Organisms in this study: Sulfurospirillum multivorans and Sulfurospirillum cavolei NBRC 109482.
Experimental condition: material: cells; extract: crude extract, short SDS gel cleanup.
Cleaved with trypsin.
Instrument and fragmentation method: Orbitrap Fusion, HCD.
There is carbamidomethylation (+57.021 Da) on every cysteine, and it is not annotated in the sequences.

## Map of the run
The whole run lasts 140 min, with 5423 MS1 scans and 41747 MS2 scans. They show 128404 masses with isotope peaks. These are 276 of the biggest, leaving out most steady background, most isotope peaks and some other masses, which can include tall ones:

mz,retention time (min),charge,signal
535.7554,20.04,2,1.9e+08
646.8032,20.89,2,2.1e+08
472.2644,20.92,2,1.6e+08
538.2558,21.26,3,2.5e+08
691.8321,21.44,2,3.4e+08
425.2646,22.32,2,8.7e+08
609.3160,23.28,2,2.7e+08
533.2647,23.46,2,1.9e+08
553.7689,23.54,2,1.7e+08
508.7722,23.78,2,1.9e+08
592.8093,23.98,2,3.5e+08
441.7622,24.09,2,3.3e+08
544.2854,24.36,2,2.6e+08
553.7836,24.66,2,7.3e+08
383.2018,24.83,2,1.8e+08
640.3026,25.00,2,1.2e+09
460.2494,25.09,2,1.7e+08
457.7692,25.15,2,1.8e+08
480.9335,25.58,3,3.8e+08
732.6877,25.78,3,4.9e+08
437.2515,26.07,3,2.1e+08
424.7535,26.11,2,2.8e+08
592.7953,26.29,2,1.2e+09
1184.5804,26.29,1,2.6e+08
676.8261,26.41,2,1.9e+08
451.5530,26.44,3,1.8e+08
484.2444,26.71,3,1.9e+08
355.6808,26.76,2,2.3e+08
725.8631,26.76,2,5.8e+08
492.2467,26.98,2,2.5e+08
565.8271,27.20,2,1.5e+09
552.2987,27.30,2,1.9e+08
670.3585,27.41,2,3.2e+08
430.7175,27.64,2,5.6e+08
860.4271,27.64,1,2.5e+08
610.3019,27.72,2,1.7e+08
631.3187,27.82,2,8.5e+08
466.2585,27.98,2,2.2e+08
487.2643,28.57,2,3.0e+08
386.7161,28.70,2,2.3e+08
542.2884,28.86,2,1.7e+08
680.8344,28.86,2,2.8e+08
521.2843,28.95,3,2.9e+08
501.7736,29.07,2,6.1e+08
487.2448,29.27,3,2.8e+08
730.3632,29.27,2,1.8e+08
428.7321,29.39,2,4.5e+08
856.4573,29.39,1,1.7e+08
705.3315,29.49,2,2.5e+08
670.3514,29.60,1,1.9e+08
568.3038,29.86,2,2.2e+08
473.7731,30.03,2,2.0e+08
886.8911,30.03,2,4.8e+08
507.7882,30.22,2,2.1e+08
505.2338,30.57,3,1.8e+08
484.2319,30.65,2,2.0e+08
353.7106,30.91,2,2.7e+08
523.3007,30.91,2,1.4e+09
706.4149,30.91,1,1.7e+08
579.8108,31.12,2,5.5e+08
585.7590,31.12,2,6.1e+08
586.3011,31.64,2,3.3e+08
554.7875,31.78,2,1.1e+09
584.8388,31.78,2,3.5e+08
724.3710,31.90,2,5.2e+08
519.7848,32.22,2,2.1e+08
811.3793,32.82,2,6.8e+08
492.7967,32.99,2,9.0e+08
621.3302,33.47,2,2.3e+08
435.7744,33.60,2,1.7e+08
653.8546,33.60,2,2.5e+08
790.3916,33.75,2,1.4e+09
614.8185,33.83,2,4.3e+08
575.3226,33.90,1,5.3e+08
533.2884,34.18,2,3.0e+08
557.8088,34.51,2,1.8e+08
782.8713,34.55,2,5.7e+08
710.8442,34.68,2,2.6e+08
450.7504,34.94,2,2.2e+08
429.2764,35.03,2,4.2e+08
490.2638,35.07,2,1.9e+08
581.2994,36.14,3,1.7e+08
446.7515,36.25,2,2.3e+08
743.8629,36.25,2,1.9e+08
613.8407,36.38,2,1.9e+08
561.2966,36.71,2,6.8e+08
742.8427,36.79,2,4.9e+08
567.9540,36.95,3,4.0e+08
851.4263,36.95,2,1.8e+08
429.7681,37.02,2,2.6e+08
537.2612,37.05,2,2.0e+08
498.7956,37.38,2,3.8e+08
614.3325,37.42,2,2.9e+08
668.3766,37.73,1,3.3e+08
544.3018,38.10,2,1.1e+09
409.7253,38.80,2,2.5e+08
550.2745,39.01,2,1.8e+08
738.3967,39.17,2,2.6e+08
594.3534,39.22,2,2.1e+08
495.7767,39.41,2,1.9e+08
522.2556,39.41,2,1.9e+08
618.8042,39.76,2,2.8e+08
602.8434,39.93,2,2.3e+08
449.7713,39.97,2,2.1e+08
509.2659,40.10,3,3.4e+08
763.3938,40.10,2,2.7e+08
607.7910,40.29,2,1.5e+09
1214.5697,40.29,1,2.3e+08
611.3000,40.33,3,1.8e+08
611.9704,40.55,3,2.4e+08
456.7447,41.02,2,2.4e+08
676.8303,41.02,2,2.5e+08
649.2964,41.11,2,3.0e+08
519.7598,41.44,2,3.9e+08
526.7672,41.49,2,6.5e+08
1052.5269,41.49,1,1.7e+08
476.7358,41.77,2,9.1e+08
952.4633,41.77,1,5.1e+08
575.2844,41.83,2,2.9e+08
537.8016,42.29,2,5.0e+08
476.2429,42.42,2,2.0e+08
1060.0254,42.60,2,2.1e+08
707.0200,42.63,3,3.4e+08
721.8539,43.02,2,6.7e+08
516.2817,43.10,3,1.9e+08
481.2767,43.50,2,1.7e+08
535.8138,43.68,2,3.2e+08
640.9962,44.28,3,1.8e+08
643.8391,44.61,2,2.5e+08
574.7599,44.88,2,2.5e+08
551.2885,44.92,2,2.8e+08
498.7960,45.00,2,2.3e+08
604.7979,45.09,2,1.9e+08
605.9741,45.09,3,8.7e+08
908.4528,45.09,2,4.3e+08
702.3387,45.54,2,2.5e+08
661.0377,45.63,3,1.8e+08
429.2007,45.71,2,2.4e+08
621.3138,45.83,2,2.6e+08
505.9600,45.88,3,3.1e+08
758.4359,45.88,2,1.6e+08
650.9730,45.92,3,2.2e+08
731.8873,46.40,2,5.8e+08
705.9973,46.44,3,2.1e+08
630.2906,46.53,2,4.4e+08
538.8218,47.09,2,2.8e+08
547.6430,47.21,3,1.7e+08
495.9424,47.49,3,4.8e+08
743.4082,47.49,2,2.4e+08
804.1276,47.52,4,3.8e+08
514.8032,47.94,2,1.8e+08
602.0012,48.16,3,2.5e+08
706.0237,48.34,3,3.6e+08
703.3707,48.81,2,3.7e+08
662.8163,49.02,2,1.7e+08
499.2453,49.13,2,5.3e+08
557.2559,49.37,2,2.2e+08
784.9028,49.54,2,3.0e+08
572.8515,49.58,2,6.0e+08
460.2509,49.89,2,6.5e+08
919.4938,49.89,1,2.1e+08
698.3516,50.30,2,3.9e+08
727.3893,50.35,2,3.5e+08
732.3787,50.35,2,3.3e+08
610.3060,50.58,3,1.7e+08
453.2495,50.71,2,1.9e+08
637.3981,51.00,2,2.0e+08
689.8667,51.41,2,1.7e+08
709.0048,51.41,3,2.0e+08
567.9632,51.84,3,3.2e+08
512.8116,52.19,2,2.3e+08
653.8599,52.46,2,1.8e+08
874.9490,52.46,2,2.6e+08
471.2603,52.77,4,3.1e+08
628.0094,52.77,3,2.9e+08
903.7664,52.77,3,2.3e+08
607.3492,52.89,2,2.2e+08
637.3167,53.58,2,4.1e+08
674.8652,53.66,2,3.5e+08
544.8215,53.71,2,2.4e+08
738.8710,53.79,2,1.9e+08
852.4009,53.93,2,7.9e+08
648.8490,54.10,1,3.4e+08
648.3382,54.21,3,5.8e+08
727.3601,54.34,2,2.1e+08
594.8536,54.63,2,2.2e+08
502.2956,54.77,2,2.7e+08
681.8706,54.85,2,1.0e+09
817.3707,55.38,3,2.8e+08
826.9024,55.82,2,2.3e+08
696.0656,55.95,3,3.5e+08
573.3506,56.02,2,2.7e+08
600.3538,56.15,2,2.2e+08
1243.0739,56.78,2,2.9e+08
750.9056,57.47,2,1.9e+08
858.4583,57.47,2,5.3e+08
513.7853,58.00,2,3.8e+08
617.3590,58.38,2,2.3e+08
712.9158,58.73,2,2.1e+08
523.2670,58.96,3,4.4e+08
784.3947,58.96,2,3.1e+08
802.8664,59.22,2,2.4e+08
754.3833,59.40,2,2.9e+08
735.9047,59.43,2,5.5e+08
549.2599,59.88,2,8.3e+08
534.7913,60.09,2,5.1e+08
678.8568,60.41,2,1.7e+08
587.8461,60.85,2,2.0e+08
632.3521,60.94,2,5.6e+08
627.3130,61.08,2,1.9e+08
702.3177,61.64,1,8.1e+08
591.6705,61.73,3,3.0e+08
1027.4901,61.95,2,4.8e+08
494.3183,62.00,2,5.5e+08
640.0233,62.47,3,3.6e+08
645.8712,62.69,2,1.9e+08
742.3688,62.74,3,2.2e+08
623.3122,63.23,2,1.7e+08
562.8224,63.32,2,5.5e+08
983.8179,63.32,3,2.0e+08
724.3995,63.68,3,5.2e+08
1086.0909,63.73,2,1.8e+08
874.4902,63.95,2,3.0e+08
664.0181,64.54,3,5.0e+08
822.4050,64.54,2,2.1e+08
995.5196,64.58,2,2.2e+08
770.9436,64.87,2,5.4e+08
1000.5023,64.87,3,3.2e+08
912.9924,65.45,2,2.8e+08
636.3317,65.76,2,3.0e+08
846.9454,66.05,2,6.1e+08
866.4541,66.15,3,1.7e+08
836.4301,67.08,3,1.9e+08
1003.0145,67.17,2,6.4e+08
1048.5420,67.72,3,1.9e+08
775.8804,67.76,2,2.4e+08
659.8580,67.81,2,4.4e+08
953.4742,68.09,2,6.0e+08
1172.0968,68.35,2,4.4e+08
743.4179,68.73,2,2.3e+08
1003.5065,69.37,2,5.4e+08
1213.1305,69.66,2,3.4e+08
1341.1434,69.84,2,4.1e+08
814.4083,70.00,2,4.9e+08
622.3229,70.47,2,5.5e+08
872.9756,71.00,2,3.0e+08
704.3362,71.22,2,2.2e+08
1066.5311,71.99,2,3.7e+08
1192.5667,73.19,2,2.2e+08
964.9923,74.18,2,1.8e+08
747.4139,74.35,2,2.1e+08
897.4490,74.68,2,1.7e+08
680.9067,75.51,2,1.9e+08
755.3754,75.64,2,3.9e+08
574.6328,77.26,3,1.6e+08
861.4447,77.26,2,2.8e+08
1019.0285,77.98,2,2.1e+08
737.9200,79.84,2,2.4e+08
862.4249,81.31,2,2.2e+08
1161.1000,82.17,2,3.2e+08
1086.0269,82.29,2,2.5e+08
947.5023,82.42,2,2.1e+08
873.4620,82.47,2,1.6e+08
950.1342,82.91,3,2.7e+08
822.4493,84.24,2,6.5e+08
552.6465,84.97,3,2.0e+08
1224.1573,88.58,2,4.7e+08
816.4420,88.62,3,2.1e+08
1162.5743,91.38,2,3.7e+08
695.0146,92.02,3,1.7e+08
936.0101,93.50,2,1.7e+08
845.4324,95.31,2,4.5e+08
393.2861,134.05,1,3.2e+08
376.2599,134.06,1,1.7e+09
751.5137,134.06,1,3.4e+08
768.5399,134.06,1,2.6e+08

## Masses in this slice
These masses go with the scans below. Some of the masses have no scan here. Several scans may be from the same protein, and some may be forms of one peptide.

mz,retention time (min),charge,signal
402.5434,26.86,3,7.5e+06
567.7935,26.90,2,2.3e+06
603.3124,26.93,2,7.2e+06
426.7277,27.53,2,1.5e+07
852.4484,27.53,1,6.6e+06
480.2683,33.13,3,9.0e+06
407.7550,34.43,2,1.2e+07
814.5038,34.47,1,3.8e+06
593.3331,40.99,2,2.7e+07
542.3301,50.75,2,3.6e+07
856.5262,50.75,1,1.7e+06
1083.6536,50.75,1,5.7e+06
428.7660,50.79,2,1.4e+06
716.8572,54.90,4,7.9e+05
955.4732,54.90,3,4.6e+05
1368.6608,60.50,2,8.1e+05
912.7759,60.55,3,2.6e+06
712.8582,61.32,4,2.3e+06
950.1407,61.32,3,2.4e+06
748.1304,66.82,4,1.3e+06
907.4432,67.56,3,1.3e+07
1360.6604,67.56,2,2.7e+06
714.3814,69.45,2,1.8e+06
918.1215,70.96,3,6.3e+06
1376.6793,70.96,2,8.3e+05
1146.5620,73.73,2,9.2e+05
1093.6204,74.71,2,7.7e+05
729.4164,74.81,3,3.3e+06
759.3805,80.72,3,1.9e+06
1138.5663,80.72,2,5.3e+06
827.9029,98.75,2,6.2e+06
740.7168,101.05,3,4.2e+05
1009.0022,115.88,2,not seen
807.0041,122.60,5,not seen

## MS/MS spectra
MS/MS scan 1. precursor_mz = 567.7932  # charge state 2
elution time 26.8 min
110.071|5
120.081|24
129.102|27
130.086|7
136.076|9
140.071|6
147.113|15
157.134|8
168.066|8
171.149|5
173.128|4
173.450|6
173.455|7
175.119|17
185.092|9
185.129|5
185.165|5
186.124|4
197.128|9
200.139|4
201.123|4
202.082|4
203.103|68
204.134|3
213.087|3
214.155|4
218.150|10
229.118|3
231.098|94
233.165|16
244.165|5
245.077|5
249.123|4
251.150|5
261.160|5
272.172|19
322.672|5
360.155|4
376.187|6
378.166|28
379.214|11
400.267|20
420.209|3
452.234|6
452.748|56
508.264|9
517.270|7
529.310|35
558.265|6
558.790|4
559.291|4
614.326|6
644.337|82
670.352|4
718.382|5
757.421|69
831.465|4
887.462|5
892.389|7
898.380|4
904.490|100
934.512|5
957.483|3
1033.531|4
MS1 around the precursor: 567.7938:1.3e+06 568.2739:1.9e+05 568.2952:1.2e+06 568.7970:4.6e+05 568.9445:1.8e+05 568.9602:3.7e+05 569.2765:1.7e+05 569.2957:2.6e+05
Proposed peptide: TEFLDEKPR
ID confidence: firm
Close rivals: -
From: Aspartate carbamoyltransferase (pyrB, A0AA86AMS3)
Explained peaks: y1 175.119, y2 272.172, y3 400.267, y4 529.310, y5 644.337, y5 2+ 322.672, y6 757.421, y6 2+ 379.214, y7 904.490, y7 2+ 452.748, y8 1033.531, y8 2+ 517.270, b2 231.098, b3 378.166, y7-NH3 887.462, y8-H2O 2+ 508.264, b2-H2O 213.087, b3-H2O 360.155, a2 203.103, p-H2O 2+ 558.790, internal-LD-CO 201.123, internal-LD 229.118, internal-FL-CO 233.165, internal-DE 245.077, internal-FL 261.160, internal-FLD 376.187, Imm-F 120.081, p-H2O 2+ isotope 559.291

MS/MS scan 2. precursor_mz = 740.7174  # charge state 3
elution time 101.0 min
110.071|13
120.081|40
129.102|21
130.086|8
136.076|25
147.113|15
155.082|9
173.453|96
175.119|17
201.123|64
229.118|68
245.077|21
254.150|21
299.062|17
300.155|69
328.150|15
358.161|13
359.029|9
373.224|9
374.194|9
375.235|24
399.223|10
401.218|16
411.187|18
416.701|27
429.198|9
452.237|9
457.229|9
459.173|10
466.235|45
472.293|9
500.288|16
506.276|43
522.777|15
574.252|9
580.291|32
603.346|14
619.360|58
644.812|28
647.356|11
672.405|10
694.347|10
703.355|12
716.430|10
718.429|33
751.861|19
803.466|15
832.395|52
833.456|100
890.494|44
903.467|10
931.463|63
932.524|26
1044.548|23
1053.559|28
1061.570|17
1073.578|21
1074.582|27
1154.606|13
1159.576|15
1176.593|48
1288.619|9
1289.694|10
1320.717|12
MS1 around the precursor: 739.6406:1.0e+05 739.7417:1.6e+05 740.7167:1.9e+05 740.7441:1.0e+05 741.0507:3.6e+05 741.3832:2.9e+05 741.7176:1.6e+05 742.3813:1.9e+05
Proposed peptide: VHHSIEEVIDEVDVIMSLR
ID confidence: firm
Close rivals: -
From: Aspartate carbamoyltransferase (pyrB, A0AA86AMS3)
Explained peaks: y1 175.119, y3 375.235, y4 506.276, y5 619.360, y6 718.429, y7 833.456, y8 932.524, y9 1061.570, y10 1176.593, b3 374.194, b6 703.355, b7 832.395, b7 2+ 416.701, b8 931.463, b8 2+ 466.235, b9 1044.548, b9 2+ 522.777, b10 1159.576, b10 2+ 580.291, b11 1288.619, b11 2+ 644.812, b12 2+ 694.347, b13 2+ 751.861, b8-H2O 2+ 457.229, a8 903.467, internal-SI 201.123, internal-DE 245.077, internal-EEV 358.161, internal-DEVD 459.173, Imm-H 110.071
Probably co-isolated: DIAVPGVFVFVGMNVNNAILK, charge 3, m/z 739.74; its peaks: y1 147.113, b2 229.118, b3 300.155, b4 399.223, y6 672.405, y10 1073.578

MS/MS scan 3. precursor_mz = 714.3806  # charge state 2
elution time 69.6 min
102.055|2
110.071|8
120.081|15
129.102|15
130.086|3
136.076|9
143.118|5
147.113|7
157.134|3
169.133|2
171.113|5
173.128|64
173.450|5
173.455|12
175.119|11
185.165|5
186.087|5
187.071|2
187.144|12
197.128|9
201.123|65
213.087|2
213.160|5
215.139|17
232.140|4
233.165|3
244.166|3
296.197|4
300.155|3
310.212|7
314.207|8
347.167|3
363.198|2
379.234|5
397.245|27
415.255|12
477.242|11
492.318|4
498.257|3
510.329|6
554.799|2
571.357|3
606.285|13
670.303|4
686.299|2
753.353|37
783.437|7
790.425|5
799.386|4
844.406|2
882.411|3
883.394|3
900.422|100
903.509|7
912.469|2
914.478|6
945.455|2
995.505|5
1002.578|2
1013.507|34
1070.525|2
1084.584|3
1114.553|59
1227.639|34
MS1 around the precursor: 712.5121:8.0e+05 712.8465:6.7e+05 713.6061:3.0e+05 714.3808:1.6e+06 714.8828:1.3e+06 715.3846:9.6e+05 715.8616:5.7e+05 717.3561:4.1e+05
Proposed peptide: TVITIFFENSTR
ID confidence: firm
Close rivals: -
From: Aspartate carbamoyltransferase (pyrB, A0AA86AMS3)
Explained peaks: y1 175.119, y3 363.198, y4 477.242, y5 606.285, y6 753.353, y7 900.422, y8 1013.507, y9 1114.553, y10 1227.639, b2 201.123, b3 314.207, b4 415.255, y7-H2O 882.411, y7-NH3 883.394, b3-H2O 296.197, b4-H2O 397.245, b5-H2O 510.329, a2 173.128, internal-VI-CO 185.165, internal-IT-CO 187.144, internal-IT-H2O 197.128, internal-VI 213.160, internal-IT 215.139, Imm-E 102.055, Imm-F 120.081

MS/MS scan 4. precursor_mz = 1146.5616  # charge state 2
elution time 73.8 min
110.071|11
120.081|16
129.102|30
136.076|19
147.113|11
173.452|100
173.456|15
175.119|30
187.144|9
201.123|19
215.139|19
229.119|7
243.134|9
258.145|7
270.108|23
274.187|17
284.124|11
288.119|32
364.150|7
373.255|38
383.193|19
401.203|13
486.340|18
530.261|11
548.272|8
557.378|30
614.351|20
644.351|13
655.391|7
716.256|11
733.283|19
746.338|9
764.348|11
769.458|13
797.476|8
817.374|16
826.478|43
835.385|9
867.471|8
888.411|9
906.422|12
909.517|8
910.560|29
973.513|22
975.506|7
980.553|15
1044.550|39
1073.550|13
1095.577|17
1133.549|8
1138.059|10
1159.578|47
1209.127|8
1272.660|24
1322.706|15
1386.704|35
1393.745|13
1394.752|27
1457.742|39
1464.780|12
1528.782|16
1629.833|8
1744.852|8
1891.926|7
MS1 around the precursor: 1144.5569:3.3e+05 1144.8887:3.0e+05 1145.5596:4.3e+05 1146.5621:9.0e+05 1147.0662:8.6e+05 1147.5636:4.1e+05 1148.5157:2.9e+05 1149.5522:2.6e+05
Proposed peptide: GETLFDTAANLDAM[Oxidation]GPDAIVVR
ID confidence: firm
Close rivals: -
From: Aspartate carbamoyltransferase (pyrB, A0AA86AMS3)
Explained peaks: y1 175.119, y2 274.187, y3 373.255, y4 486.340, y5 557.378, y7 769.458, y8 826.478, y9 973.513, y10 1044.550, y11 1159.578, y12 1272.660, y13 1386.704, y14 1457.742, y15 1528.782, y16 1629.833, y17 1744.852, y18 1891.926, b3 288.119, b4 401.203, b5 548.272, b7 764.348, b8 835.385, b9 906.422, b11 1133.549, y9-CH4SO 909.517, y10-CH4SO 980.553, y11-CH4SO 1095.577, y13-CH4SO 1322.706, y14-CH4SO 1393.745, y15-CH4SO 1464.780, b3-H2O 270.108, b4-H2O 383.193, b5-H2O 530.261, b7-H2O 746.338, b8-H2O 817.374, b9-H2O 888.411, p-NH3 2+ 1138.059, internal-TL-CO 187.144, internal-LD-CO 201.123, internal-TL 215.139, internal-LD 229.119, internal-PDA 284.124, internal-FDT 364.150, Imm-F 120.081

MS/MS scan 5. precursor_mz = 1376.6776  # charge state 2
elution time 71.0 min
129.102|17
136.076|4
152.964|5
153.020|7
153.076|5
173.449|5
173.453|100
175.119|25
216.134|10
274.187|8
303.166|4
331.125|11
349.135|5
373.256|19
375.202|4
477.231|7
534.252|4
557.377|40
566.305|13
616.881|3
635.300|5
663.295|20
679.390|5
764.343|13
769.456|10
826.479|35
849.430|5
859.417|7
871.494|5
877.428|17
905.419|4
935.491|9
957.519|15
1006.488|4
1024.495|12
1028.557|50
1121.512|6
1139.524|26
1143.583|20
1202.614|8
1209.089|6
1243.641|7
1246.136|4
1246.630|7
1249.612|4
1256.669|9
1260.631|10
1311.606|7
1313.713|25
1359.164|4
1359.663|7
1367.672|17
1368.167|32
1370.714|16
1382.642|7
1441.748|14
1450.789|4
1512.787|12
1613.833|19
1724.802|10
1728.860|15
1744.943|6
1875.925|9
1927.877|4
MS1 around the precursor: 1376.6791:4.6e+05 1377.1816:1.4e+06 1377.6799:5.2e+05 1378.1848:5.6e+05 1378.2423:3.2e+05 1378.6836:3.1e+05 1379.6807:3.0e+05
Against scan 4, this peptide measures about 460.23 Da heavier. The peaks in common include scan 4's y1, y2, y3, y5, y7 and y8.
Proposed peptide: SSSSKGETLFDTAANLDAMGPDAIVVR
ID confidence: firm
Close rivals: -
From: Aspartate carbamoyltransferase (pyrB, A0AA86AMS3)
Explained peaks: y1 175.119, y2 274.187, y3 373.256, y5 557.377, y7 769.456, y8 826.479, y9 957.519, y10 1028.557, y11 1143.583, y12 1256.669, y13 1370.714, y14 1441.748, y15 1512.787, y16 1613.833, y17 1728.860, y18 1875.925, y23 2+ 1202.614, y24 2+ 1246.136, b4 349.135, b5 477.231, b6 534.252, b7 663.295, b8 764.343, b9 877.428, b10 1024.495, b11 1139.524, b13 1311.606, b14 1382.642, b17 1724.802, b4-H2O 331.125, b9-H2O 859.417, b10-H2O 1006.488, b11-H2O 1121.512, a7 635.300, a9 849.430, p-H2O 2+ 1367.672, p-NH3 2+ 1368.167, internal-SK 216.134, internal-SSK 303.166, y24 2+ isotope 1246.630

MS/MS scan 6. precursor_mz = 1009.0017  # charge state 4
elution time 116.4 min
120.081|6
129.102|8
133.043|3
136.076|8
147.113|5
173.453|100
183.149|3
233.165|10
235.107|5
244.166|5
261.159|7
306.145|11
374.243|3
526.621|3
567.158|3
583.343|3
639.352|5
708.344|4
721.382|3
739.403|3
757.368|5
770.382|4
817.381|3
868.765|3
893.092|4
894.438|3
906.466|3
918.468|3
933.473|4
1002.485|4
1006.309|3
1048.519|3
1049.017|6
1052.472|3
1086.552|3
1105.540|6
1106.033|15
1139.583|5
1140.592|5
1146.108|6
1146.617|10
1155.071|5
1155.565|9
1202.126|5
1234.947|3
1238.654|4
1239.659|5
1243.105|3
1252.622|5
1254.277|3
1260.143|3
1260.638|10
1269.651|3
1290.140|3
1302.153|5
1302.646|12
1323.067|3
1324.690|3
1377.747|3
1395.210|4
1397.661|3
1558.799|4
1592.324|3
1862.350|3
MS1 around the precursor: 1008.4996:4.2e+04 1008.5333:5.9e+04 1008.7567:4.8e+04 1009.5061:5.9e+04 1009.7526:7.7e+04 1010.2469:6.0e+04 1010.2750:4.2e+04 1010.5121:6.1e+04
Proposed peptide: SSGVPHILANYVNCPIVN[Deamidated]GGDGSHAHPTQALLDLFTMK selected as M+1
ID confidence: tentative
Close rivals: SSGVPHILANYVN[Deamidated]CPIVNGGDGSHAHPTQALLDLFTMK selected as M+1 (speculative)
From: Aspartate carbamoyltransferase (pyrB, A0AA86AMS3), if the peptide is right
Explained peaks, taking the likeliest candidate: y1 147.113, y5 639.352, y12 1377.747, y20 2+ 1048.519, y21 2+ 1106.033, y24 2+ 1260.638, y26 2+ 1397.661, b11 1139.583, b12 1238.654, b23 2+ 1155.565, y1-H2O 129.102, Imm-F 120.081, Imm-C(cam) 133.043, Imm-Y 136.076, y20 2+ isotope 1049.017, b11 isotope 1140.592, b12 isotope 1239.659

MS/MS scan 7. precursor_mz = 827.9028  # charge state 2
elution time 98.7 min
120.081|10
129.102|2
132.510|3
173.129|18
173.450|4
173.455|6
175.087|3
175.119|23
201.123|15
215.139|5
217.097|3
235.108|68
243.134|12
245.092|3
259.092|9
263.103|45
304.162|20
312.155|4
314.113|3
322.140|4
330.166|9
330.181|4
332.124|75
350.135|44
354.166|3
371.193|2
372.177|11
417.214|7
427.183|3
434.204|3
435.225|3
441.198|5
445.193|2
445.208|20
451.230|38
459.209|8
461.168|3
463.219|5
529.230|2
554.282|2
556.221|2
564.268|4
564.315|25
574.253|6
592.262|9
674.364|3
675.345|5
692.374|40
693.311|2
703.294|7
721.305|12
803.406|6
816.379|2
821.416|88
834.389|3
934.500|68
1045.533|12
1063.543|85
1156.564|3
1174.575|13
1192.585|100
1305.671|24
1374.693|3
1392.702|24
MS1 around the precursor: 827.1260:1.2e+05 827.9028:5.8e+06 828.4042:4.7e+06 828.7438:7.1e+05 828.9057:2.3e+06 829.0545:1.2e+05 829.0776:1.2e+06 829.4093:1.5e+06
Proposed peptide: DFSLEEIEQLFER
ID confidence: firm
Close rivals: -
From: Aspartate carbamoyltransferase (pyrB, A0AA86AMS3)
Explained peaks: y1 175.119, y2 304.162, y3 451.230, y4 564.315, y5 692.374, y6 821.416, y7 934.500, y8 1063.543, y9 1192.585, y10 1305.671, y11 1392.702, b2 263.103, b3 350.135, b4 463.219, b5 592.262, b6 721.305, b7 834.389, y3-NH3 434.204, y5-H2O 674.364, y5-NH3 675.345, y6-H2O 803.406, y8-H2O 1045.533, y9-H2O 1174.575, y11-H2O 1374.693, b2-H2O 245.092, b3-H2O 332.124, b4-H2O 445.208, b5-H2O 574.253, b6-H2O 703.294, b7-H2O 816.379, a2 235.108, a3 322.140, a4 435.225, a5 564.268, a6 693.311, internal-SL-CO 173.129, internal-SL 201.123, internal-LE-CO 215.139, internal-LE 243.134, internal-EE 259.092, internal-SLE-H2O 312.155, internal-SLE 330.166, internal-LEE-H2O 354.166, internal-IEQ 371.193, internal-LEE 372.177, internal-SLEE 459.209, Imm-F 120.081

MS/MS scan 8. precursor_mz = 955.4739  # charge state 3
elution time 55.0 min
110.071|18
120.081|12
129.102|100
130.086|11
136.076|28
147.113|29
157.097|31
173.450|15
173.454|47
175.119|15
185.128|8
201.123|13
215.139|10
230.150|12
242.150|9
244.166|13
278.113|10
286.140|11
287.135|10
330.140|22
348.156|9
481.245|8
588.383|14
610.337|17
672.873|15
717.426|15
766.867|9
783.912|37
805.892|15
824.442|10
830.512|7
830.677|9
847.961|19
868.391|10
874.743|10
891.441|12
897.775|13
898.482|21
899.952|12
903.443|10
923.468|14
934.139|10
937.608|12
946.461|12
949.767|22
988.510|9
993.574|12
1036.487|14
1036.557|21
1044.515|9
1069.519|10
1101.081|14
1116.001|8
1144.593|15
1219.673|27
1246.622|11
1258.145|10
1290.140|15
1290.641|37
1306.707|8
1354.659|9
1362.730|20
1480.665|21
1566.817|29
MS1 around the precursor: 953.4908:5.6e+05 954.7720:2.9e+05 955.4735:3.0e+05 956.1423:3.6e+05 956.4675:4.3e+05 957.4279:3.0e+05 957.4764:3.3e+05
Proposed peptide: GVESGM[Oxidation]SEYITKPYSPEYLESVVRK
ID confidence: firm
Close rivals: -
From: histidine kinase (cheA, A0AA86AL82)
Explained peaks: y1 147.113, y5 588.383, y6 717.426, y7 830.512, y8 993.574, y10 1219.673, y10 2+ 610.337, y11 1306.707, y13 1566.817, y13 2+ 783.912, y14 2+ 847.961, y15 2+ 898.482, y17 2+ 1036.557, y18 2+ 1101.081, y19 2+ 1144.593, y21 2+ 1246.622, y22 2+ 1290.140, y23 2+ 1354.659, y23 3+ 903.443, b2 157.097, b3 286.140, y1-NH3 130.086, y22-CH4SO 2+ 1258.145, a2 129.102, p-CH4SO 3+ 934.139, internal-IT 215.139, internal-TK 230.150, internal-PYS 348.156, Imm-Y 136.076, y22 2+ isotope 1290.641

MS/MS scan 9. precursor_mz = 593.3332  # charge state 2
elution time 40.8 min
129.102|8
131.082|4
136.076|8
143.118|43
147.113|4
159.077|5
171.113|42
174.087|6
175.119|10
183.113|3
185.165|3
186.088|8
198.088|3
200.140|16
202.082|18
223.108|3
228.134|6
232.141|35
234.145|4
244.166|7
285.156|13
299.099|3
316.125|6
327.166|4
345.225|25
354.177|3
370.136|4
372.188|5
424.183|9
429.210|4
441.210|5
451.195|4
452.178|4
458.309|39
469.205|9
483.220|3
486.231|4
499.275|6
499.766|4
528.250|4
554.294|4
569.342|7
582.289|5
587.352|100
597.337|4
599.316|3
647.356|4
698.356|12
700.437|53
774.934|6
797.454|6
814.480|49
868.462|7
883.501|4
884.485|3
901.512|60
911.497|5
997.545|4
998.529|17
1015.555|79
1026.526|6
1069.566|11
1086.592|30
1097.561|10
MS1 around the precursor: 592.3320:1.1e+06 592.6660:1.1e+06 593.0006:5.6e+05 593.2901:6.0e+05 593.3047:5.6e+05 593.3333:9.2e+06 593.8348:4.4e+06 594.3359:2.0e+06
Proposed peptide: VANSNIELLGR
ID confidence: firm
Close rivals: -
From: Aspartate carbamoyltransferase (pyrB, A0AA86AMS3)
Explained peaks: y1 175.119, y2 232.141, y3 345.225, y4 458.309, y5 587.352, y6 700.437, y7 814.480, y8 901.512, y9 1015.555, y10 1086.592, b2 171.113, b3 285.156, b4 372.188, b5 486.231, b6 599.316, y5-H2O 569.342, y7-NH3 797.454, y8-H2O 883.501, y8-NH3 884.485, y9-H2O 997.545, y9-NH3 998.529, y9-H2O 2+ 499.275, y9-NH3 2+ 499.766, y10-NH3 1069.566, b4-H2O 354.177, b5-NH3 469.205, b6-NH3 582.289, a2 143.118, internal-NS-CO 174.087, internal-AN 186.088, internal-NI-CO 200.140, internal-NS 202.082, internal-NI 228.134, internal-NSN 316.125, internal-NSNI 429.210

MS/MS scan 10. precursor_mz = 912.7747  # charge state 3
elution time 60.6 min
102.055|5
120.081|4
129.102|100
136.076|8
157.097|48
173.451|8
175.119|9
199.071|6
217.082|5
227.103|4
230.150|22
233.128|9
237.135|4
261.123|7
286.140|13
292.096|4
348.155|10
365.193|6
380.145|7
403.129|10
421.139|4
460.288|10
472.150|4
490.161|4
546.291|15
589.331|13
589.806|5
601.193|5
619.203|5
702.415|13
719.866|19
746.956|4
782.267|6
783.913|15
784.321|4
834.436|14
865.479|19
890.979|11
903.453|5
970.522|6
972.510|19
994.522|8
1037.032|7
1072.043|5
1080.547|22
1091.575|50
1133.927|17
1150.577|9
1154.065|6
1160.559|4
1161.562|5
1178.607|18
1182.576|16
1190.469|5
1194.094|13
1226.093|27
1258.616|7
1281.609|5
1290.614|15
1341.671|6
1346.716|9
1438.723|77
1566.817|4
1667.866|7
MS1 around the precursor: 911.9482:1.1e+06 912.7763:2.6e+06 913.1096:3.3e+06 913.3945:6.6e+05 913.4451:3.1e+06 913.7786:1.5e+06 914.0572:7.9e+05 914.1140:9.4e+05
Compared with scan 8, this peptide measures about 128.10 Da lighter. Shared peaks include that scan's b2 and b3. Shifted by that mass: scan 8's y5 to 460.288 (y4 here), y6 to 589.331 (y5 here), y7 to 702.415 (y6 here), y8 to 865.479 (y7 here), y10 to 1091.575 (y9 here).
Proposed peptide: GVESGM[Oxidation]SEYITKPYSPEYLESVVR
ID confidence: firm
Close rivals: -
From: histidine kinase (cheA, A0AA86AL82)
Explained peaks: y1 175.119, y4 460.288, y5 589.331, y6 702.415, y7 865.479, y8 994.522, y9 1091.575, y9 2+ 546.291, y10 1178.607, y10 2+ 589.806, y11 1341.671, y12 1438.723, y12 2+ 719.866, y13 1566.817, y13 2+ 783.913, y14 1667.866, y14 2+ 834.436, y15 2+ 890.979, y16 2+ 972.510, y17 2+ 1037.032, y18 2+ 1080.547, y19 2+ 1154.065, y20 2+ 1182.576, y21 2+ 1226.093, y22 2+ 1290.614, b2 157.097, b3 286.140, b23 2+ 1281.609, y18-NH3 2+ 1072.043, y20-CH4SO 2+ 1150.577, y21-CH4SO 2+ 1194.094, y22-CH4SO 2+ 1258.616, a2 129.102, internal-ES-H2O 199.071, internal-ES 217.082, internal-PE 227.103, internal-TK 230.150, internal-PY-CO 233.128, internal-PY 261.123, internal-SGM[Oxidation] 292.096, internal-PYS 348.155, internal-SEY 380.145, internal-ESGM[Oxidation] 421.139, Imm-E 102.055, Imm-Y 136.076

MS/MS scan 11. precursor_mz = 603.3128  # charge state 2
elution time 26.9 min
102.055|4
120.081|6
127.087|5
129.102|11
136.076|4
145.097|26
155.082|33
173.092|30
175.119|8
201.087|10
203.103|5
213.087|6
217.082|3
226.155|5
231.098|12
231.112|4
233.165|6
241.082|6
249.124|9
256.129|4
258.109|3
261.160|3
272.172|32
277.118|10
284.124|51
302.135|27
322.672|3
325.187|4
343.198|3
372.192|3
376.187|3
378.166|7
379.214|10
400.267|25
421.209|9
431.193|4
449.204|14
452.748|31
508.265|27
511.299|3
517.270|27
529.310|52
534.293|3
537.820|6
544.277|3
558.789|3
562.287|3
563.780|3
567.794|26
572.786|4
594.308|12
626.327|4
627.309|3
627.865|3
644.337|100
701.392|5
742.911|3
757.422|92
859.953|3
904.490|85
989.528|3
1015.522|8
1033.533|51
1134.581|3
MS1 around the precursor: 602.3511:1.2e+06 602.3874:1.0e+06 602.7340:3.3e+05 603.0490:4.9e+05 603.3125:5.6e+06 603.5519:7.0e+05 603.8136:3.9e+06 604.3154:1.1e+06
Against scan 1, the neutral mass is about 71.04 Da heavier. The two peak together, so the shorter may have broken off the longer in the ion source. Shared peaks include that scan's y5, y5 2+, y6, y6 2+, y7, y7 2+, y8 and y8 2+. Shifted by that mass: scan 1's b2 to 302.135 (b3 here), b3 to 449.204 (b4 here).
Proposed peptide: ATEFLDEKPR
ID confidence: firm
Close rivals: -
From: Aspartate carbamoyltransferase (pyrB, A0AA86AMS3)
Explained peaks: y1 175.119, y2 272.172, y3 400.267, y4 529.310, y5 644.337, y5 2+ 322.672, y6 757.422, y6 2+ 379.214, y7 904.490, y7 2+ 452.748, y8 1033.533, y8 2+ 517.270, y9 1134.581, y9 2+ 567.794, b2 173.092, b3 302.135, b4 449.204, b5 562.287, y4-H2O 511.299, y5-H2O 626.327, y5-NH3 627.309, y8-H2O 1015.522, y8-H2O 2+ 508.265, y9-H2O 2+ 558.789, b2-H2O 155.082, b3-H2O 284.124, b4-H2O 431.193, b5-H2O 544.277, a2 145.097, a4 421.209, a5 534.293, p-H2O 2+ 594.308, internal-TE-CO 203.103, internal-TE-H2O 213.087, internal-KP 226.155, internal-TE 231.098, internal-FL-CO 233.165, internal-EF-CO 249.124, internal-FL 261.160, internal-EF 277.118, internal-FLD 376.187, internal-TEF 378.166, Imm-E 102.055, Imm-F 120.081

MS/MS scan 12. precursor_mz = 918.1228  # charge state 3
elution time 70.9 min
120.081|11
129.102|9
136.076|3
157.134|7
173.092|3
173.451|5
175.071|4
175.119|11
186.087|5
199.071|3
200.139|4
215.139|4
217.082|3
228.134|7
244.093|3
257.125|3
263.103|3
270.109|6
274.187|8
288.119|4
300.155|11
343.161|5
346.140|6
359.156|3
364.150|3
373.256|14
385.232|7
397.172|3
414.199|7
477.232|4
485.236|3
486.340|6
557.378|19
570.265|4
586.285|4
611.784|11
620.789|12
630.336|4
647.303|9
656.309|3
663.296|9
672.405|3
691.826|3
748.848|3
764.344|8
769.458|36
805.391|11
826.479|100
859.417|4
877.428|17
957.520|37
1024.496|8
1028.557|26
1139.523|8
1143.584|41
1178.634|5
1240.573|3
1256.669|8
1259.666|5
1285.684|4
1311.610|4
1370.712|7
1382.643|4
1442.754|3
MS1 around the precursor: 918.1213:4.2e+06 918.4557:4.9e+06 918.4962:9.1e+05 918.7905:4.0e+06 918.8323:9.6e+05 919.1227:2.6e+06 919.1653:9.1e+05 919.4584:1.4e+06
Same neutral mass as scan 5, at another charge and at about the same time. The peaks in common include that scan's y5, y7, y8, y9, y10, y11, y12 and y13.
Proposed peptide: SSSSKGETLFDTAANLDAMGPDAIVVR
ID confidence: firm
Close rivals: -
From: Aspartate carbamoyltransferase (pyrB, A0AA86AMS3)
Explained peaks: y1 175.119, y2 274.187, y3 373.256, y4 486.340, y5 557.378, y6 672.405, y7 769.458, y7 2+ 385.232, y8 826.479, y9 957.520, y10 1028.557, y11 1143.584, y12 1256.669, y13 1370.712, b2 175.071, b5 477.232, b7 663.296, b8 764.344, b9 877.428, b10 1024.496, b11 1139.523, b11 2+ 570.265, b12 1240.573, b12 2+ 620.789, b13 1311.610, b13 2+ 656.309, b14 1382.643, b14 2+ 691.826, b15 2+ 748.848, b16 2+ 805.391, b3-H2O 244.093, b9-H2O 859.417, b12-H2O 2+ 611.784, b13-H2O 2+ 647.303, internal-TA 173.092, internal-AN 186.087, internal-DT-H2O 199.071, internal-NL-CO 200.139, internal-TL 215.139, internal-DT 217.082, internal-NL 228.134, internal-AAN 257.125, internal-FD 263.103, internal-GPD 270.109, internal-GET 288.119, internal-LDA 300.155, internal-NLD 343.161, internal-FDT-H2O 346.140, internal-DTAA 359.156, internal-FDT 364.150, internal-ANLD 414.199, Imm-F 120.081

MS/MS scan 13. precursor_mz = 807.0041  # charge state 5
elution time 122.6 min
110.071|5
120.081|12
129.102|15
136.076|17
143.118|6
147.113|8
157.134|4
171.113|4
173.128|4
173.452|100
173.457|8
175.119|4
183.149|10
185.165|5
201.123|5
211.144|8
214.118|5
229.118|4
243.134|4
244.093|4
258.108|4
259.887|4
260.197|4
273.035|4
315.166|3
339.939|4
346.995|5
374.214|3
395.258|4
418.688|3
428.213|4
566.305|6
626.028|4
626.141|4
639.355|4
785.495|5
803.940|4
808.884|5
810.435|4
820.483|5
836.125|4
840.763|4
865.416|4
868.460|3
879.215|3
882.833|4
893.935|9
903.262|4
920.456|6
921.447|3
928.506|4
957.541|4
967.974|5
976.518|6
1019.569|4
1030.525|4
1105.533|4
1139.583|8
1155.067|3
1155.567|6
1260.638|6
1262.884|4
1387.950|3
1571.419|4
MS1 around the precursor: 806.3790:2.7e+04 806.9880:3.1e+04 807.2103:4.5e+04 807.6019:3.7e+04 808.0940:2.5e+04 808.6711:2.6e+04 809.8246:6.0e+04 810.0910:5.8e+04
Proposed peptide: SSGVPHILANYVNCPIVNGGDGSHAHPTQALLDLFTMK
ID confidence: tentative
Close rivals: -
From: Aspartate carbamoyltransferase (pyrB, A0AA86AMS3), if the peptide is right
Explained peaks: y1 147.113, y5 639.355, y21 2+ 1105.533, b5 428.213, b10 976.518, b11 1139.583, y1-H2O 129.102, Imm-H 110.071, Imm-F 120.081, Imm-Y 136.076

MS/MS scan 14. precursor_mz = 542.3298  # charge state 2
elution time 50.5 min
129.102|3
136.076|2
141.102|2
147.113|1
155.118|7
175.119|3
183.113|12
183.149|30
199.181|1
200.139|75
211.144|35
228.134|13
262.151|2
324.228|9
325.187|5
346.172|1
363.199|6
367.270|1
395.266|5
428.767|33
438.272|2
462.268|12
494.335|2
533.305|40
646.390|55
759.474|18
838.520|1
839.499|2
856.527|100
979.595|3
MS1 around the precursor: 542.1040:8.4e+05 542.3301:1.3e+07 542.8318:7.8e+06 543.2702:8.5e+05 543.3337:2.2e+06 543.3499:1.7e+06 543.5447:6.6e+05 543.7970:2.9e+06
Proposed peptide: NLPLIAVTSR
ID confidence: firm
Close rivals: -
From: histidine kinase (cheA, A0AA86AL82)
Explained peaks: y1 175.119, y2 262.151, y3 363.199, y4 462.268, y5 533.305, y6 646.390, y7 759.474, y8 856.527, y8 2+ 428.767, b2 228.134, b3 325.187, b4 438.272, y3-NH3 346.172, y8-H2O 838.520, y8-NH3 839.499, a2 200.139, internal-LP-CO 183.149, internal-LP 211.144, internal-LPL 324.228, internal-PLIA 395.266, internal-PLIAV 494.335

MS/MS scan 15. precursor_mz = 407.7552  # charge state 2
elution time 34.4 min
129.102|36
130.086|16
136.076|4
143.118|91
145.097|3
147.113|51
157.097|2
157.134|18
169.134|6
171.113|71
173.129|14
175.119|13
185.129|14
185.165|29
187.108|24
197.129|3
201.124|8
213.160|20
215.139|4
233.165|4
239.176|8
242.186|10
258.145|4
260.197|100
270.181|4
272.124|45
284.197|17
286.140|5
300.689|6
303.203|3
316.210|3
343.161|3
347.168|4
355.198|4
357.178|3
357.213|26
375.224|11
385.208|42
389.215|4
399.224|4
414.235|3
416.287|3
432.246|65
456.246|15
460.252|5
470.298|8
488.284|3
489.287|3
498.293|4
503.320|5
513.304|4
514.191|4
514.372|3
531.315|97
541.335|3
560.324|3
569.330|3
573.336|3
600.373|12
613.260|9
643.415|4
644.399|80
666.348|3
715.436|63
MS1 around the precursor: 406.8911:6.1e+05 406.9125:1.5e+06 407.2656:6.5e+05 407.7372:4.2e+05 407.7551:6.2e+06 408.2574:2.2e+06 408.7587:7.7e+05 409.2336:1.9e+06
Proposed peptide: VAIVGDIK
ID confidence: firm
Close rivals: -
From: Aspartate carbamoyltransferase (pyrB, A0AA86AMS3)
Explained peaks: y1 147.113, y2 260.197, y3 375.224, y4 432.246, y5 531.315, y6 644.399, y7 715.436, b2 171.113, b3 284.197, y1-H2O 129.102, y1-NH3 130.086, y2-H2O 242.186, y3-H2O 357.213, y4-H2O 414.235, y5-H2O 513.304, a2 143.118, internal-VG 157.097, internal-AI-CO 157.134, internal-AI 185.129, internal-IV-CO 185.165, internal-IV 213.160, internal-IVG 270.181, internal-VGD 272.124, internal-GDI 286.140, internal-IVGD 385.208

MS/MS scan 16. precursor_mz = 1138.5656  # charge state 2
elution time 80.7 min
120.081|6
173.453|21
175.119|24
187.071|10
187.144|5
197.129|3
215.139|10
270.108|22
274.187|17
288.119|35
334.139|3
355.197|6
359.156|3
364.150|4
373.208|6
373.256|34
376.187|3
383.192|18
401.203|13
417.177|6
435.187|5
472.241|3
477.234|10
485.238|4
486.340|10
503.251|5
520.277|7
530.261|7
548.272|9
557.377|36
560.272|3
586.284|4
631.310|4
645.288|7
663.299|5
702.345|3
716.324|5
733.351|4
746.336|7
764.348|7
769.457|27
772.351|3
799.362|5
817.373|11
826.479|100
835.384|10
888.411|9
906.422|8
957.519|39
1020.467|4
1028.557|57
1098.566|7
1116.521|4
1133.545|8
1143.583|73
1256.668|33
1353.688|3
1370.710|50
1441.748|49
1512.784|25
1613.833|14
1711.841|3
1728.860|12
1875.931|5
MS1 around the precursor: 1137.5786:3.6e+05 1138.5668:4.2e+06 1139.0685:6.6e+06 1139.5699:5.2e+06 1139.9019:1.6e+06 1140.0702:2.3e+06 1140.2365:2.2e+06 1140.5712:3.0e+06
Relative to scan 4, the neutral mass is about 15.99 Da lighter. Shared peaks include that scan's b11, y1, y2, y3, y4, y5, y7 and y8. Shifted by that mass: that scan's y9 to 957.519, y10 to 1028.557, y11 to 1143.583, y12 to 1256.668, y13 to 1370.710.
Proposed peptide: GETLFDTAANLDAMGPDAIVVR
ID confidence: firm
Close rivals: -
From: Aspartate carbamoyltransferase (pyrB, A0AA86AMS3)
Explained peaks: y1 175.119, y2 274.187, y3 373.256, y4 486.340, y5 557.377, y7 769.457, y8 826.479, y9 957.519, y10 1028.557, y11 1143.583, y12 1256.668, y13 1370.710, y14 1441.748, y15 1512.784, y16 1613.833, y17 1728.860, y18 1875.931, b2 187.071, b3 288.119, b4 401.203, b5 548.272, b6 663.299, b7 764.348, b8 835.384, b9 906.422, b10 1020.467, b11 1133.545, y13-NH3 1353.688, y17-NH3 1711.841, b3-H2O 270.108, b4-H2O 383.192, b5-H2O 530.261, b6-H2O 645.288, b7-H2O 746.336, b8-H2O 817.373, b9-H2O 888.411, b11-NH3 1116.521, a4 373.208, a5 520.277, internal-TL-CO 187.144, internal-TL-H2O 197.129, internal-TL 215.139, internal-DTAA 359.156, internal-FDT 364.150, internal-LFD 376.187, internal-FDTA 435.187, internal-TLFD 477.234, Imm-F 120.081

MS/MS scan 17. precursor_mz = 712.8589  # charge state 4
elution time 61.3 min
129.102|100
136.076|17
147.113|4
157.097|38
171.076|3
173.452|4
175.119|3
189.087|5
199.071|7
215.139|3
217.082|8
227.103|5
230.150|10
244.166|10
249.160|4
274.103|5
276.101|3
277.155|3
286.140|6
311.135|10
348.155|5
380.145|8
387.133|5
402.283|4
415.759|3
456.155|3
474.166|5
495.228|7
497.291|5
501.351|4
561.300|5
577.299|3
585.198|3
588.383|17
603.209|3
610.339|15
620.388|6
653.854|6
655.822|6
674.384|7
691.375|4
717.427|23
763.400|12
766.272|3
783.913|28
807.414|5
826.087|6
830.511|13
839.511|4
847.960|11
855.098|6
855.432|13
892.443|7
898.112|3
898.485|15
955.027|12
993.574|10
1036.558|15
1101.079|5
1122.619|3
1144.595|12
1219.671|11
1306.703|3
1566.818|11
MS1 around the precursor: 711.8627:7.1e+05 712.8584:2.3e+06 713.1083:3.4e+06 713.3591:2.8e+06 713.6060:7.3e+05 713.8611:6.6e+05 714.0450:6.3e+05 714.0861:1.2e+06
Against scan 8, this peptide measures about 15.99 Da lighter. The peaks in common include that scan's y11, y13, y13 2+, y14 2+, y15 2+, y17 2+, y18 2+ and y19 2+. Shifted by that mass, divided by the ion's charge: that scan's y23 3+ to 898.112.
Proposed peptide: GVESGMSEYITKPYSPEYLESVVRK
ID confidence: firm
Close rivals: -
From: histidine kinase (cheA, A0AA86AL82)
Explained peaks: y1 147.113, y3 402.283, y4 501.351, y5 588.383, y6 717.427, y7 830.511, y7 2+ 415.759, y8 993.574, y8 2+ 497.291, y9 1122.619, y10 1219.671, y10 2+ 610.339, y11 1306.703, y11 2+ 653.854, y13 1566.818, y13 2+ 783.913, y14 2+ 847.960, y15 2+ 898.485, y16 2+ 955.027, y17 2+ 1036.558, y17 3+ 691.375, y18 2+ 1101.079, y19 2+ 1144.595, y19 3+ 763.400, y21 3+ 826.087, y22 3+ 855.098, y23 3+ 898.112, b2 157.097, b3 286.140, a2 129.102, internal-ES-CO 189.087, internal-ES-H2O 199.071, internal-IT 215.139, internal-ES 217.082, internal-PE 227.103, internal-TK 230.150, internal-YI-CO 249.160, internal-ESG 274.103, internal-SGM 276.101, internal-YI 277.155, internal-PYS 348.155, internal-SEY 380.145, Imm-Y 136.076, y22 3+ isotope 855.432

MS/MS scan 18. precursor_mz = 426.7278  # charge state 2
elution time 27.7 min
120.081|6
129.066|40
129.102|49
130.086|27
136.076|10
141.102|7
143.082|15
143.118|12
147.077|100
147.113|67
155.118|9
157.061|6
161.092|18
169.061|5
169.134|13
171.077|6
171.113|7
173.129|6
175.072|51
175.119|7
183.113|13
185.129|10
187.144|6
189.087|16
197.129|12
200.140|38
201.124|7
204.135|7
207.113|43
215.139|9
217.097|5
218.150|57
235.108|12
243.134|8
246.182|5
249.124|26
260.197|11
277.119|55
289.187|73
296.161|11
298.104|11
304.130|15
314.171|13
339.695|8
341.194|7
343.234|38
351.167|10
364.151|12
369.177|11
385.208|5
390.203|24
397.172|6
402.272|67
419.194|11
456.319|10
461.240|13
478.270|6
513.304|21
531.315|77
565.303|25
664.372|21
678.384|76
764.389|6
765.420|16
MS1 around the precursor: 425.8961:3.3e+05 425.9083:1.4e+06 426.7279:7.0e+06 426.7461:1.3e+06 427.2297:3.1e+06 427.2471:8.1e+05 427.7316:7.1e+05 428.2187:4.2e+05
Proposed peptide: SSFEIAAK
ID confidence: firm
Close rivals: -
From: Aspartate carbamoyltransferase (pyrB, A0AA86AMS3)
Explained peaks: y1 147.113, y2 218.150, y3 289.187, y4 402.272, y5 531.315, y6 678.384, y6 2+ 339.695, y7 765.420, b2 175.072, y1-H2O 129.102, y1-NH3 130.086, y2-H2O 200.140, y2-NH3 201.124, y5-H2O 513.304, b2-H2O 157.061, b3-H2O 304.130, a2 147.077, internal-AA 143.082, internal-IA 185.129, internal-SF-CO 207.113, internal-EI-CO 215.139, internal-SF-H2O 217.097, internal-SF 235.108, internal-EI 243.134, internal-FE-CO 249.124, internal-FE 277.119, internal-EIA-H2O 296.161, internal-EIA 314.171, internal-SFE 364.151, internal-EIAA 385.208, internal-FEI 390.203, internal-FEIA 461.240, Imm-F 120.081

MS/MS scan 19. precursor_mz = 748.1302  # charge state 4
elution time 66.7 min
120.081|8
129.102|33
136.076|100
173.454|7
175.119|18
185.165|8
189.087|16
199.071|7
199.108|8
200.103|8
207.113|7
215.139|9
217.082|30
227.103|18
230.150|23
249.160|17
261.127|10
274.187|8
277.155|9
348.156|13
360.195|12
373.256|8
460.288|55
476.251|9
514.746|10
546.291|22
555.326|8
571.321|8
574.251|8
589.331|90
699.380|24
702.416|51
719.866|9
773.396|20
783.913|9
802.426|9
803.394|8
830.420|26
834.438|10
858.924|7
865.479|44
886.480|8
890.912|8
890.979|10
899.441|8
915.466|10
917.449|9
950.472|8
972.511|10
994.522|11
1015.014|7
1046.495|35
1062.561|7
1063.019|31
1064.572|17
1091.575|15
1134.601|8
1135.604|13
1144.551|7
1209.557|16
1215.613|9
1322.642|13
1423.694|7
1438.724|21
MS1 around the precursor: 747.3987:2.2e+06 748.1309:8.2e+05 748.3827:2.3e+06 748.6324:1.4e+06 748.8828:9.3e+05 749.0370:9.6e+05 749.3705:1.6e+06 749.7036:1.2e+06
Against scan 10, the neutral mass is about 253.19 Da heavier. The peaks in common include scan 10's y9, y9 2+, y12, y12 2+, y13 2+, y14 2+, y15 2+ and y16 2+.
Proposed peptide: LRGVESGMSEYITKPYSPEYLESVVR
ID confidence: firm
Close rivals: -
From: histidine kinase (cheA, A0AA86AL82)
Explained peaks: y1 175.119, y2 274.187, y3 373.256, y4 460.288, y5 589.331, y6 702.416, y7 865.479, y8 994.522, y9 1091.575, y9 2+ 546.291, y12 1438.724, y12 2+ 719.866, y13 2+ 783.913, y14 2+ 834.438, y15 2+ 890.979, y16 2+ 972.511, b5 555.326, b7 699.380, b8 830.420, b9 917.449, b10 1046.495, b11 1209.557, b12 1322.642, b13 1423.694, b19 2+ 1063.019, b20 2+ 1144.551, y5-H2O 571.321, b9-H2O 899.441, b10-H2O 2+ 514.746, a8 802.426, internal-ES-CO 189.087, internal-ES-H2O 199.071, internal-PE-CO 199.108, internal-IT 215.139, internal-ES 217.082, internal-PE 227.103, internal-TK 230.150, internal-YI-CO 249.160, internal-YI 277.155, internal-PYS 348.156, internal-KPYS 476.251, internal-PYSPE 574.251, Imm-Y 136.076

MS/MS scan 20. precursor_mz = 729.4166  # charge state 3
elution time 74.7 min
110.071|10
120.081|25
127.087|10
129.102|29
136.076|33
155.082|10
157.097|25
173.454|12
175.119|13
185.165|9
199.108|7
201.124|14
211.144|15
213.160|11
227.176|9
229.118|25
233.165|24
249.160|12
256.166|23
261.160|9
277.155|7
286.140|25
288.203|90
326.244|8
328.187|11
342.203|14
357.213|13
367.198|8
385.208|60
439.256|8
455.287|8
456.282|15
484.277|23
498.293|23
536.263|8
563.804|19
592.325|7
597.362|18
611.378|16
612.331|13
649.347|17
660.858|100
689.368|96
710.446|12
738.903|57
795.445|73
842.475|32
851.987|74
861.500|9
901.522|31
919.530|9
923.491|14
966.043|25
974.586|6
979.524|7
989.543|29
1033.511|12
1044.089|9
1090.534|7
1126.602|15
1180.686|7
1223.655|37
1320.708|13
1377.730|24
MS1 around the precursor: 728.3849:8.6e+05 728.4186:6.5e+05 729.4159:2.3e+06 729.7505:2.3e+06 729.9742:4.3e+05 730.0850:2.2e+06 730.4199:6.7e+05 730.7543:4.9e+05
Proposed peptide: VGVEVILVGPPHFLPQTDLR
ID confidence: firm
Close rivals: -
From: Aspartate carbamoyltransferase (pyrB, A0AA86AMS3)
Explained peaks: y1 175.119, y2 288.203, y7 842.475, y8 989.543, y9 1126.602, y9 2+ 563.804, y10 1223.655, y10 2+ 612.331, y11 1320.708, y11 2+ 660.858, y12 1377.730, y12 2+ 689.368, y13 2+ 738.903, y14 2+ 795.445, y15 2+ 851.987, y16 2+ 901.522, y17 2+ 966.043, y19 2+ 1044.089, b2 157.097, b3 256.166, b4 385.208, b5 484.277, b6 597.362, b7 710.446, b4-H2O 367.198, a2 129.102, a4 357.213, a5 456.282, internal-GP-CO 127.087, internal-GP 155.082, internal-VI-CO 185.165, internal-VE-CO 201.124, internal-LP 211.144, internal-VI 213.160, internal-IL 227.176, internal-VE 229.118, internal-FL-CO 233.165, internal-FL 261.160, internal-GVE 286.140, internal-VIL 326.244, internal-VEV 328.187, internal-EVI 342.203, internal-EVIL 455.287, internal-PPHFL 592.325, Imm-H 110.071, Imm-F 120.081

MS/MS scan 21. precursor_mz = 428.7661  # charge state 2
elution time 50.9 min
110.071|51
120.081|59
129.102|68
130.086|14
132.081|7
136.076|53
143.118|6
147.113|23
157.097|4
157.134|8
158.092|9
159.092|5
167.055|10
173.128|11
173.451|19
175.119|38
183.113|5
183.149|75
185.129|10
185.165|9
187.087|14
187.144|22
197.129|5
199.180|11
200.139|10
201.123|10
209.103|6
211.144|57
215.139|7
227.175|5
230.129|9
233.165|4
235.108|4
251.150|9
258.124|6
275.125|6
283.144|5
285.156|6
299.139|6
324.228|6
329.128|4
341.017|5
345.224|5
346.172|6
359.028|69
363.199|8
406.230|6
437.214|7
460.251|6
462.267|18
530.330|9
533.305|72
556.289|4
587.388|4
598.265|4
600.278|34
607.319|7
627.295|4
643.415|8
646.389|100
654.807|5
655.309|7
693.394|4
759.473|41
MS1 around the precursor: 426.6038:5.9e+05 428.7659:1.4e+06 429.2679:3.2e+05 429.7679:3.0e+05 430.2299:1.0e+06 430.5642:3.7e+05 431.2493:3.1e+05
Against scan 14, the neutral mass is about 227.13 Da lighter. Shared peaks include that scan's y1, y3, y4, y5, y6 and y7. Shifted by that mass: scan 14's b4 to 211.144 (b2 here).
Proposed peptide: PLIAVTSR
ID confidence: firm
Close rivals: -
From: histidine kinase (cheA, A0AA86AL82)
Explained peaks: y1 175.119, y3 363.199, y4 462.267, y5 533.305, y6 646.389, y7 759.473, b2 211.144, b3 324.228, y1-NH3 158.092, y3-NH3 346.172, a2 183.149

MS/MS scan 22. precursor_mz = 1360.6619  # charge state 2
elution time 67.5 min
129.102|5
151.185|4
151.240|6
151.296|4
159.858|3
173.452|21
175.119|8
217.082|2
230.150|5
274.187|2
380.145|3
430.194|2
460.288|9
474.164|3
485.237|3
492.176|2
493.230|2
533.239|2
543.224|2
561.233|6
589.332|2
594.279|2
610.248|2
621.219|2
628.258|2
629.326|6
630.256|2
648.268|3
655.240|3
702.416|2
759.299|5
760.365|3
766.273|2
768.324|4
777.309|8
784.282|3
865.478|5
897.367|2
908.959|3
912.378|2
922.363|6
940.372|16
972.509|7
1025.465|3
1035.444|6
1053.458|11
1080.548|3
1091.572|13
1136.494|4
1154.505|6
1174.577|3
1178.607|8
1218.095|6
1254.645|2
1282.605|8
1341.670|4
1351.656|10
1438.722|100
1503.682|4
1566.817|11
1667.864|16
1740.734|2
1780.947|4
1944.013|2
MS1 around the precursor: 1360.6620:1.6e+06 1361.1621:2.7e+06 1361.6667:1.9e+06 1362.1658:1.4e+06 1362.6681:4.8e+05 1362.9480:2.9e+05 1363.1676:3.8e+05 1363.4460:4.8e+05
Relative to scan 10, this peptide measures about 15.99 Da lighter. The peaks in common include scan 10's y9, y10, y11, y12, y13, y14, y16 2+ and y18 2+. Shifted by that mass, divided by the ion's charge: scan 10's y20 2+ to 1174.577, y21 2+ to 1218.095.
Proposed peptide: GVESGMSEYITKPYSPEYLESVVR
ID confidence: firm
Close rivals: -
From: histidine kinase (cheA, A0AA86AL82)
Explained peaks: y1 175.119, y2 274.187, y4 460.288, y5 589.332, y6 702.416, y7 865.478, y9 1091.572, y10 1178.607, y11 1341.670, y12 1438.722, y13 1566.817, y14 1667.864, y15 1780.947, y16 1944.013, y16 2+ 972.509, y18 2+ 1080.548, y20 2+ 1174.577, y21 2+ 1218.095, b5 430.194, b6 561.233, b7 648.268, b8 777.309, b9 940.372, b10 1053.458, b11 1154.505, b12 1282.605, b6-H2O 543.224, b7-H2O 630.256, b8-H2O 759.299, b9-H2O 922.363, b10-H2O 1035.444, b11-H2O 1136.494, a2 129.102, a6 533.239, a9 912.378, a10 1025.465, p-H2O 2+ 1351.656, internal-ES 217.082, internal-TK 230.150, internal-SEY 380.145, internal-SEYI 493.230

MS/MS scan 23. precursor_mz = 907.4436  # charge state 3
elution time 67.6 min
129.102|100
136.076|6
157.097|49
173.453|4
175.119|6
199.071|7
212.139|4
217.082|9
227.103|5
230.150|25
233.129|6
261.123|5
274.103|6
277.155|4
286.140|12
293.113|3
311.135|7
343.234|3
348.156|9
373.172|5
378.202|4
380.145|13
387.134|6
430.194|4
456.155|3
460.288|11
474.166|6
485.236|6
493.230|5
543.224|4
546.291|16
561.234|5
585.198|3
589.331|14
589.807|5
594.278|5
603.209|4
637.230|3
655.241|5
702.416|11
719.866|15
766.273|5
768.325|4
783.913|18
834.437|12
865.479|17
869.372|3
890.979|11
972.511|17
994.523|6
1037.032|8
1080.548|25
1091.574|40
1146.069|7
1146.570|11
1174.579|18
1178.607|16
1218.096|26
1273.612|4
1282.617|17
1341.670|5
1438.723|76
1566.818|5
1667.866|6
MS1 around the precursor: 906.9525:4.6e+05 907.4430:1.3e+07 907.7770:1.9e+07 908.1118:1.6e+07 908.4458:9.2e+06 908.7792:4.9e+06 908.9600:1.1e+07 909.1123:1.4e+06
Same neutral mass as scan 22, at another charge and at about the same time. Shared peaks include that scan's y11, y12, y13, y14, y16 2+, y18 2+, y20 2+ and y21 2+.
Proposed peptide: GVESGMSEYITKPYSPEYLESVVR
ID confidence: firm
Close rivals: -
From: histidine kinase (cheA, A0AA86AL82)
Explained peaks: y1 175.119, y4 460.288, y5 589.331, y6 702.416, y7 865.479, y8 994.523, y9 1091.574, y9 2+ 546.291, y10 1178.607, y10 2+ 589.807, y11 1341.670, y12 1438.723, y12 2+ 719.866, y13 1566.818, y13 2+ 783.913, y14 1667.866, y14 2+ 834.437, y15 2+ 890.979, y16 2+ 972.511, y17 2+ 1037.032, y18 2+ 1080.548, y19 2+ 1146.069, y20 2+ 1174.579, y21 2+ 1218.096, b2 157.097, b3 286.140, b4 373.172, b5 430.194, b6 561.234, b23 2+ 1273.612, b6-H2O 543.224, a2 129.102, internal-ES-H2O 199.071, internal-TK-H2O 212.139, internal-ES 217.082, internal-PE 227.103, internal-TK 230.150, internal-PY-CO 233.129, internal-PY 261.123, internal-ESG 274.103, internal-YI 277.155, internal-EY 293.113, internal-ITK 343.234, internal-PYS 348.156, internal-YIT 378.202, internal-SEY 380.145, internal-SEYI 493.230, Imm-Y 136.076, y19 2+ isotope 1146.570

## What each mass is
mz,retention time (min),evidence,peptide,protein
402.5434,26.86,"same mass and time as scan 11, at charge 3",ATEFLDEKPR,pyrB
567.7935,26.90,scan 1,TEFLDEKPR,pyrB
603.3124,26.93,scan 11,ATEFLDEKPR,pyrB
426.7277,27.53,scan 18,SSFEIAAK,pyrB
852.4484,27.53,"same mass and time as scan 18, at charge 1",SSFEIAAK,pyrB
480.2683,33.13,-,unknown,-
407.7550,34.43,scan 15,VAIVGDIK,pyrB
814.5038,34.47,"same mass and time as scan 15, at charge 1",VAIVGDIK,pyrB
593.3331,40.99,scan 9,VANSNIELLGR,pyrB
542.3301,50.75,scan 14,NLPLIAVTSR,cheA
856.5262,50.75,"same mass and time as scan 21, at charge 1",PLIAVTSR,cheA
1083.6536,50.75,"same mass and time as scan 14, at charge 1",NLPLIAVTSR,cheA
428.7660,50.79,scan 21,PLIAVTSR,cheA
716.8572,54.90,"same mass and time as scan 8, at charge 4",GVESGM[Oxidation]SEYITKPYSPEYLESVVRK,cheA
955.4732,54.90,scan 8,GVESGM[Oxidation]SEYITKPYSPEYLESVVRK,cheA
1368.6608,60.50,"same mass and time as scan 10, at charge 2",GVESGM[Oxidation]SEYITKPYSPEYLESVVR,cheA
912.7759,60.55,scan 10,GVESGM[Oxidation]SEYITKPYSPEYLESVVR,cheA
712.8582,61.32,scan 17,GVESGMSEYITKPYSPEYLESVVRK,cheA
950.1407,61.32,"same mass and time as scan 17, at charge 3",GVESGMSEYITKPYSPEYLESVVRK,cheA
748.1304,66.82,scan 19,LRGVESGMSEYITKPYSPEYLESVVR,cheA
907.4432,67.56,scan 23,GVESGMSEYITKPYSPEYLESVVR,cheA
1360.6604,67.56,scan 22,GVESGMSEYITKPYSPEYLESVVR,cheA
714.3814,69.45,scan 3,TVITIFFENSTR,pyrB
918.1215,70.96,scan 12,SSSSKGETLFDTAANLDAMGPDAIVVR,pyrB
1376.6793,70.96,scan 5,SSSSKGETLFDTAANLDAMGPDAIVVR,pyrB
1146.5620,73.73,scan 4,GETLFDTAANLDAM[Oxidation]GPDAIVVR,pyrB
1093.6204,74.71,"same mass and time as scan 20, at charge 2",VGVEVILVGPPHFLPQTDLR,pyrB
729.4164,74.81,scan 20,VGVEVILVGPPHFLPQTDLR,pyrB
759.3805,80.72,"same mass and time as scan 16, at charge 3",GETLFDTAANLDAMGPDAIVVR,pyrB
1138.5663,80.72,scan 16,GETLFDTAANLDAMGPDAIVVR,pyrB
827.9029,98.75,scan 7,DFSLEEIEQLFER,pyrB
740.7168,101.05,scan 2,VHHSIEEVIDEVDVIMSLR,pyrB
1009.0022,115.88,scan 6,SSGVPHILANYVNCPIVN[Deamidated]GGDGSHAHPTQALLDLFTMK selected as M+1 (uncertain),"pyrB, if the peptide is right"
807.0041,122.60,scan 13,SSGVPHILANYVNCPIVNGGDGSHAHPTQALLDLFTMK (uncertain),"pyrB, if the peptide is right"

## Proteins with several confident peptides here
- Scans 1, 2, 3, 4, 5, 7, 9, 11, 12, 15, 16, 18 and 20: 11 peptides of Aspartate carbamoyltransferase (pyrB, A0AA86AMS3). These scans cover residues 9-31, 38-49, 52-59, 73-99, 150-157 and 161-210 of its 290 residues. Scans 6 and 13 may belong here too.
- Scans 8, 10, 14, 17, 19, 21, 22 and 23: 5 peptides of histidine kinase (cheA, A0AA86AL82). These scans cover residues 732-741 and 748-774 of its 778 residues.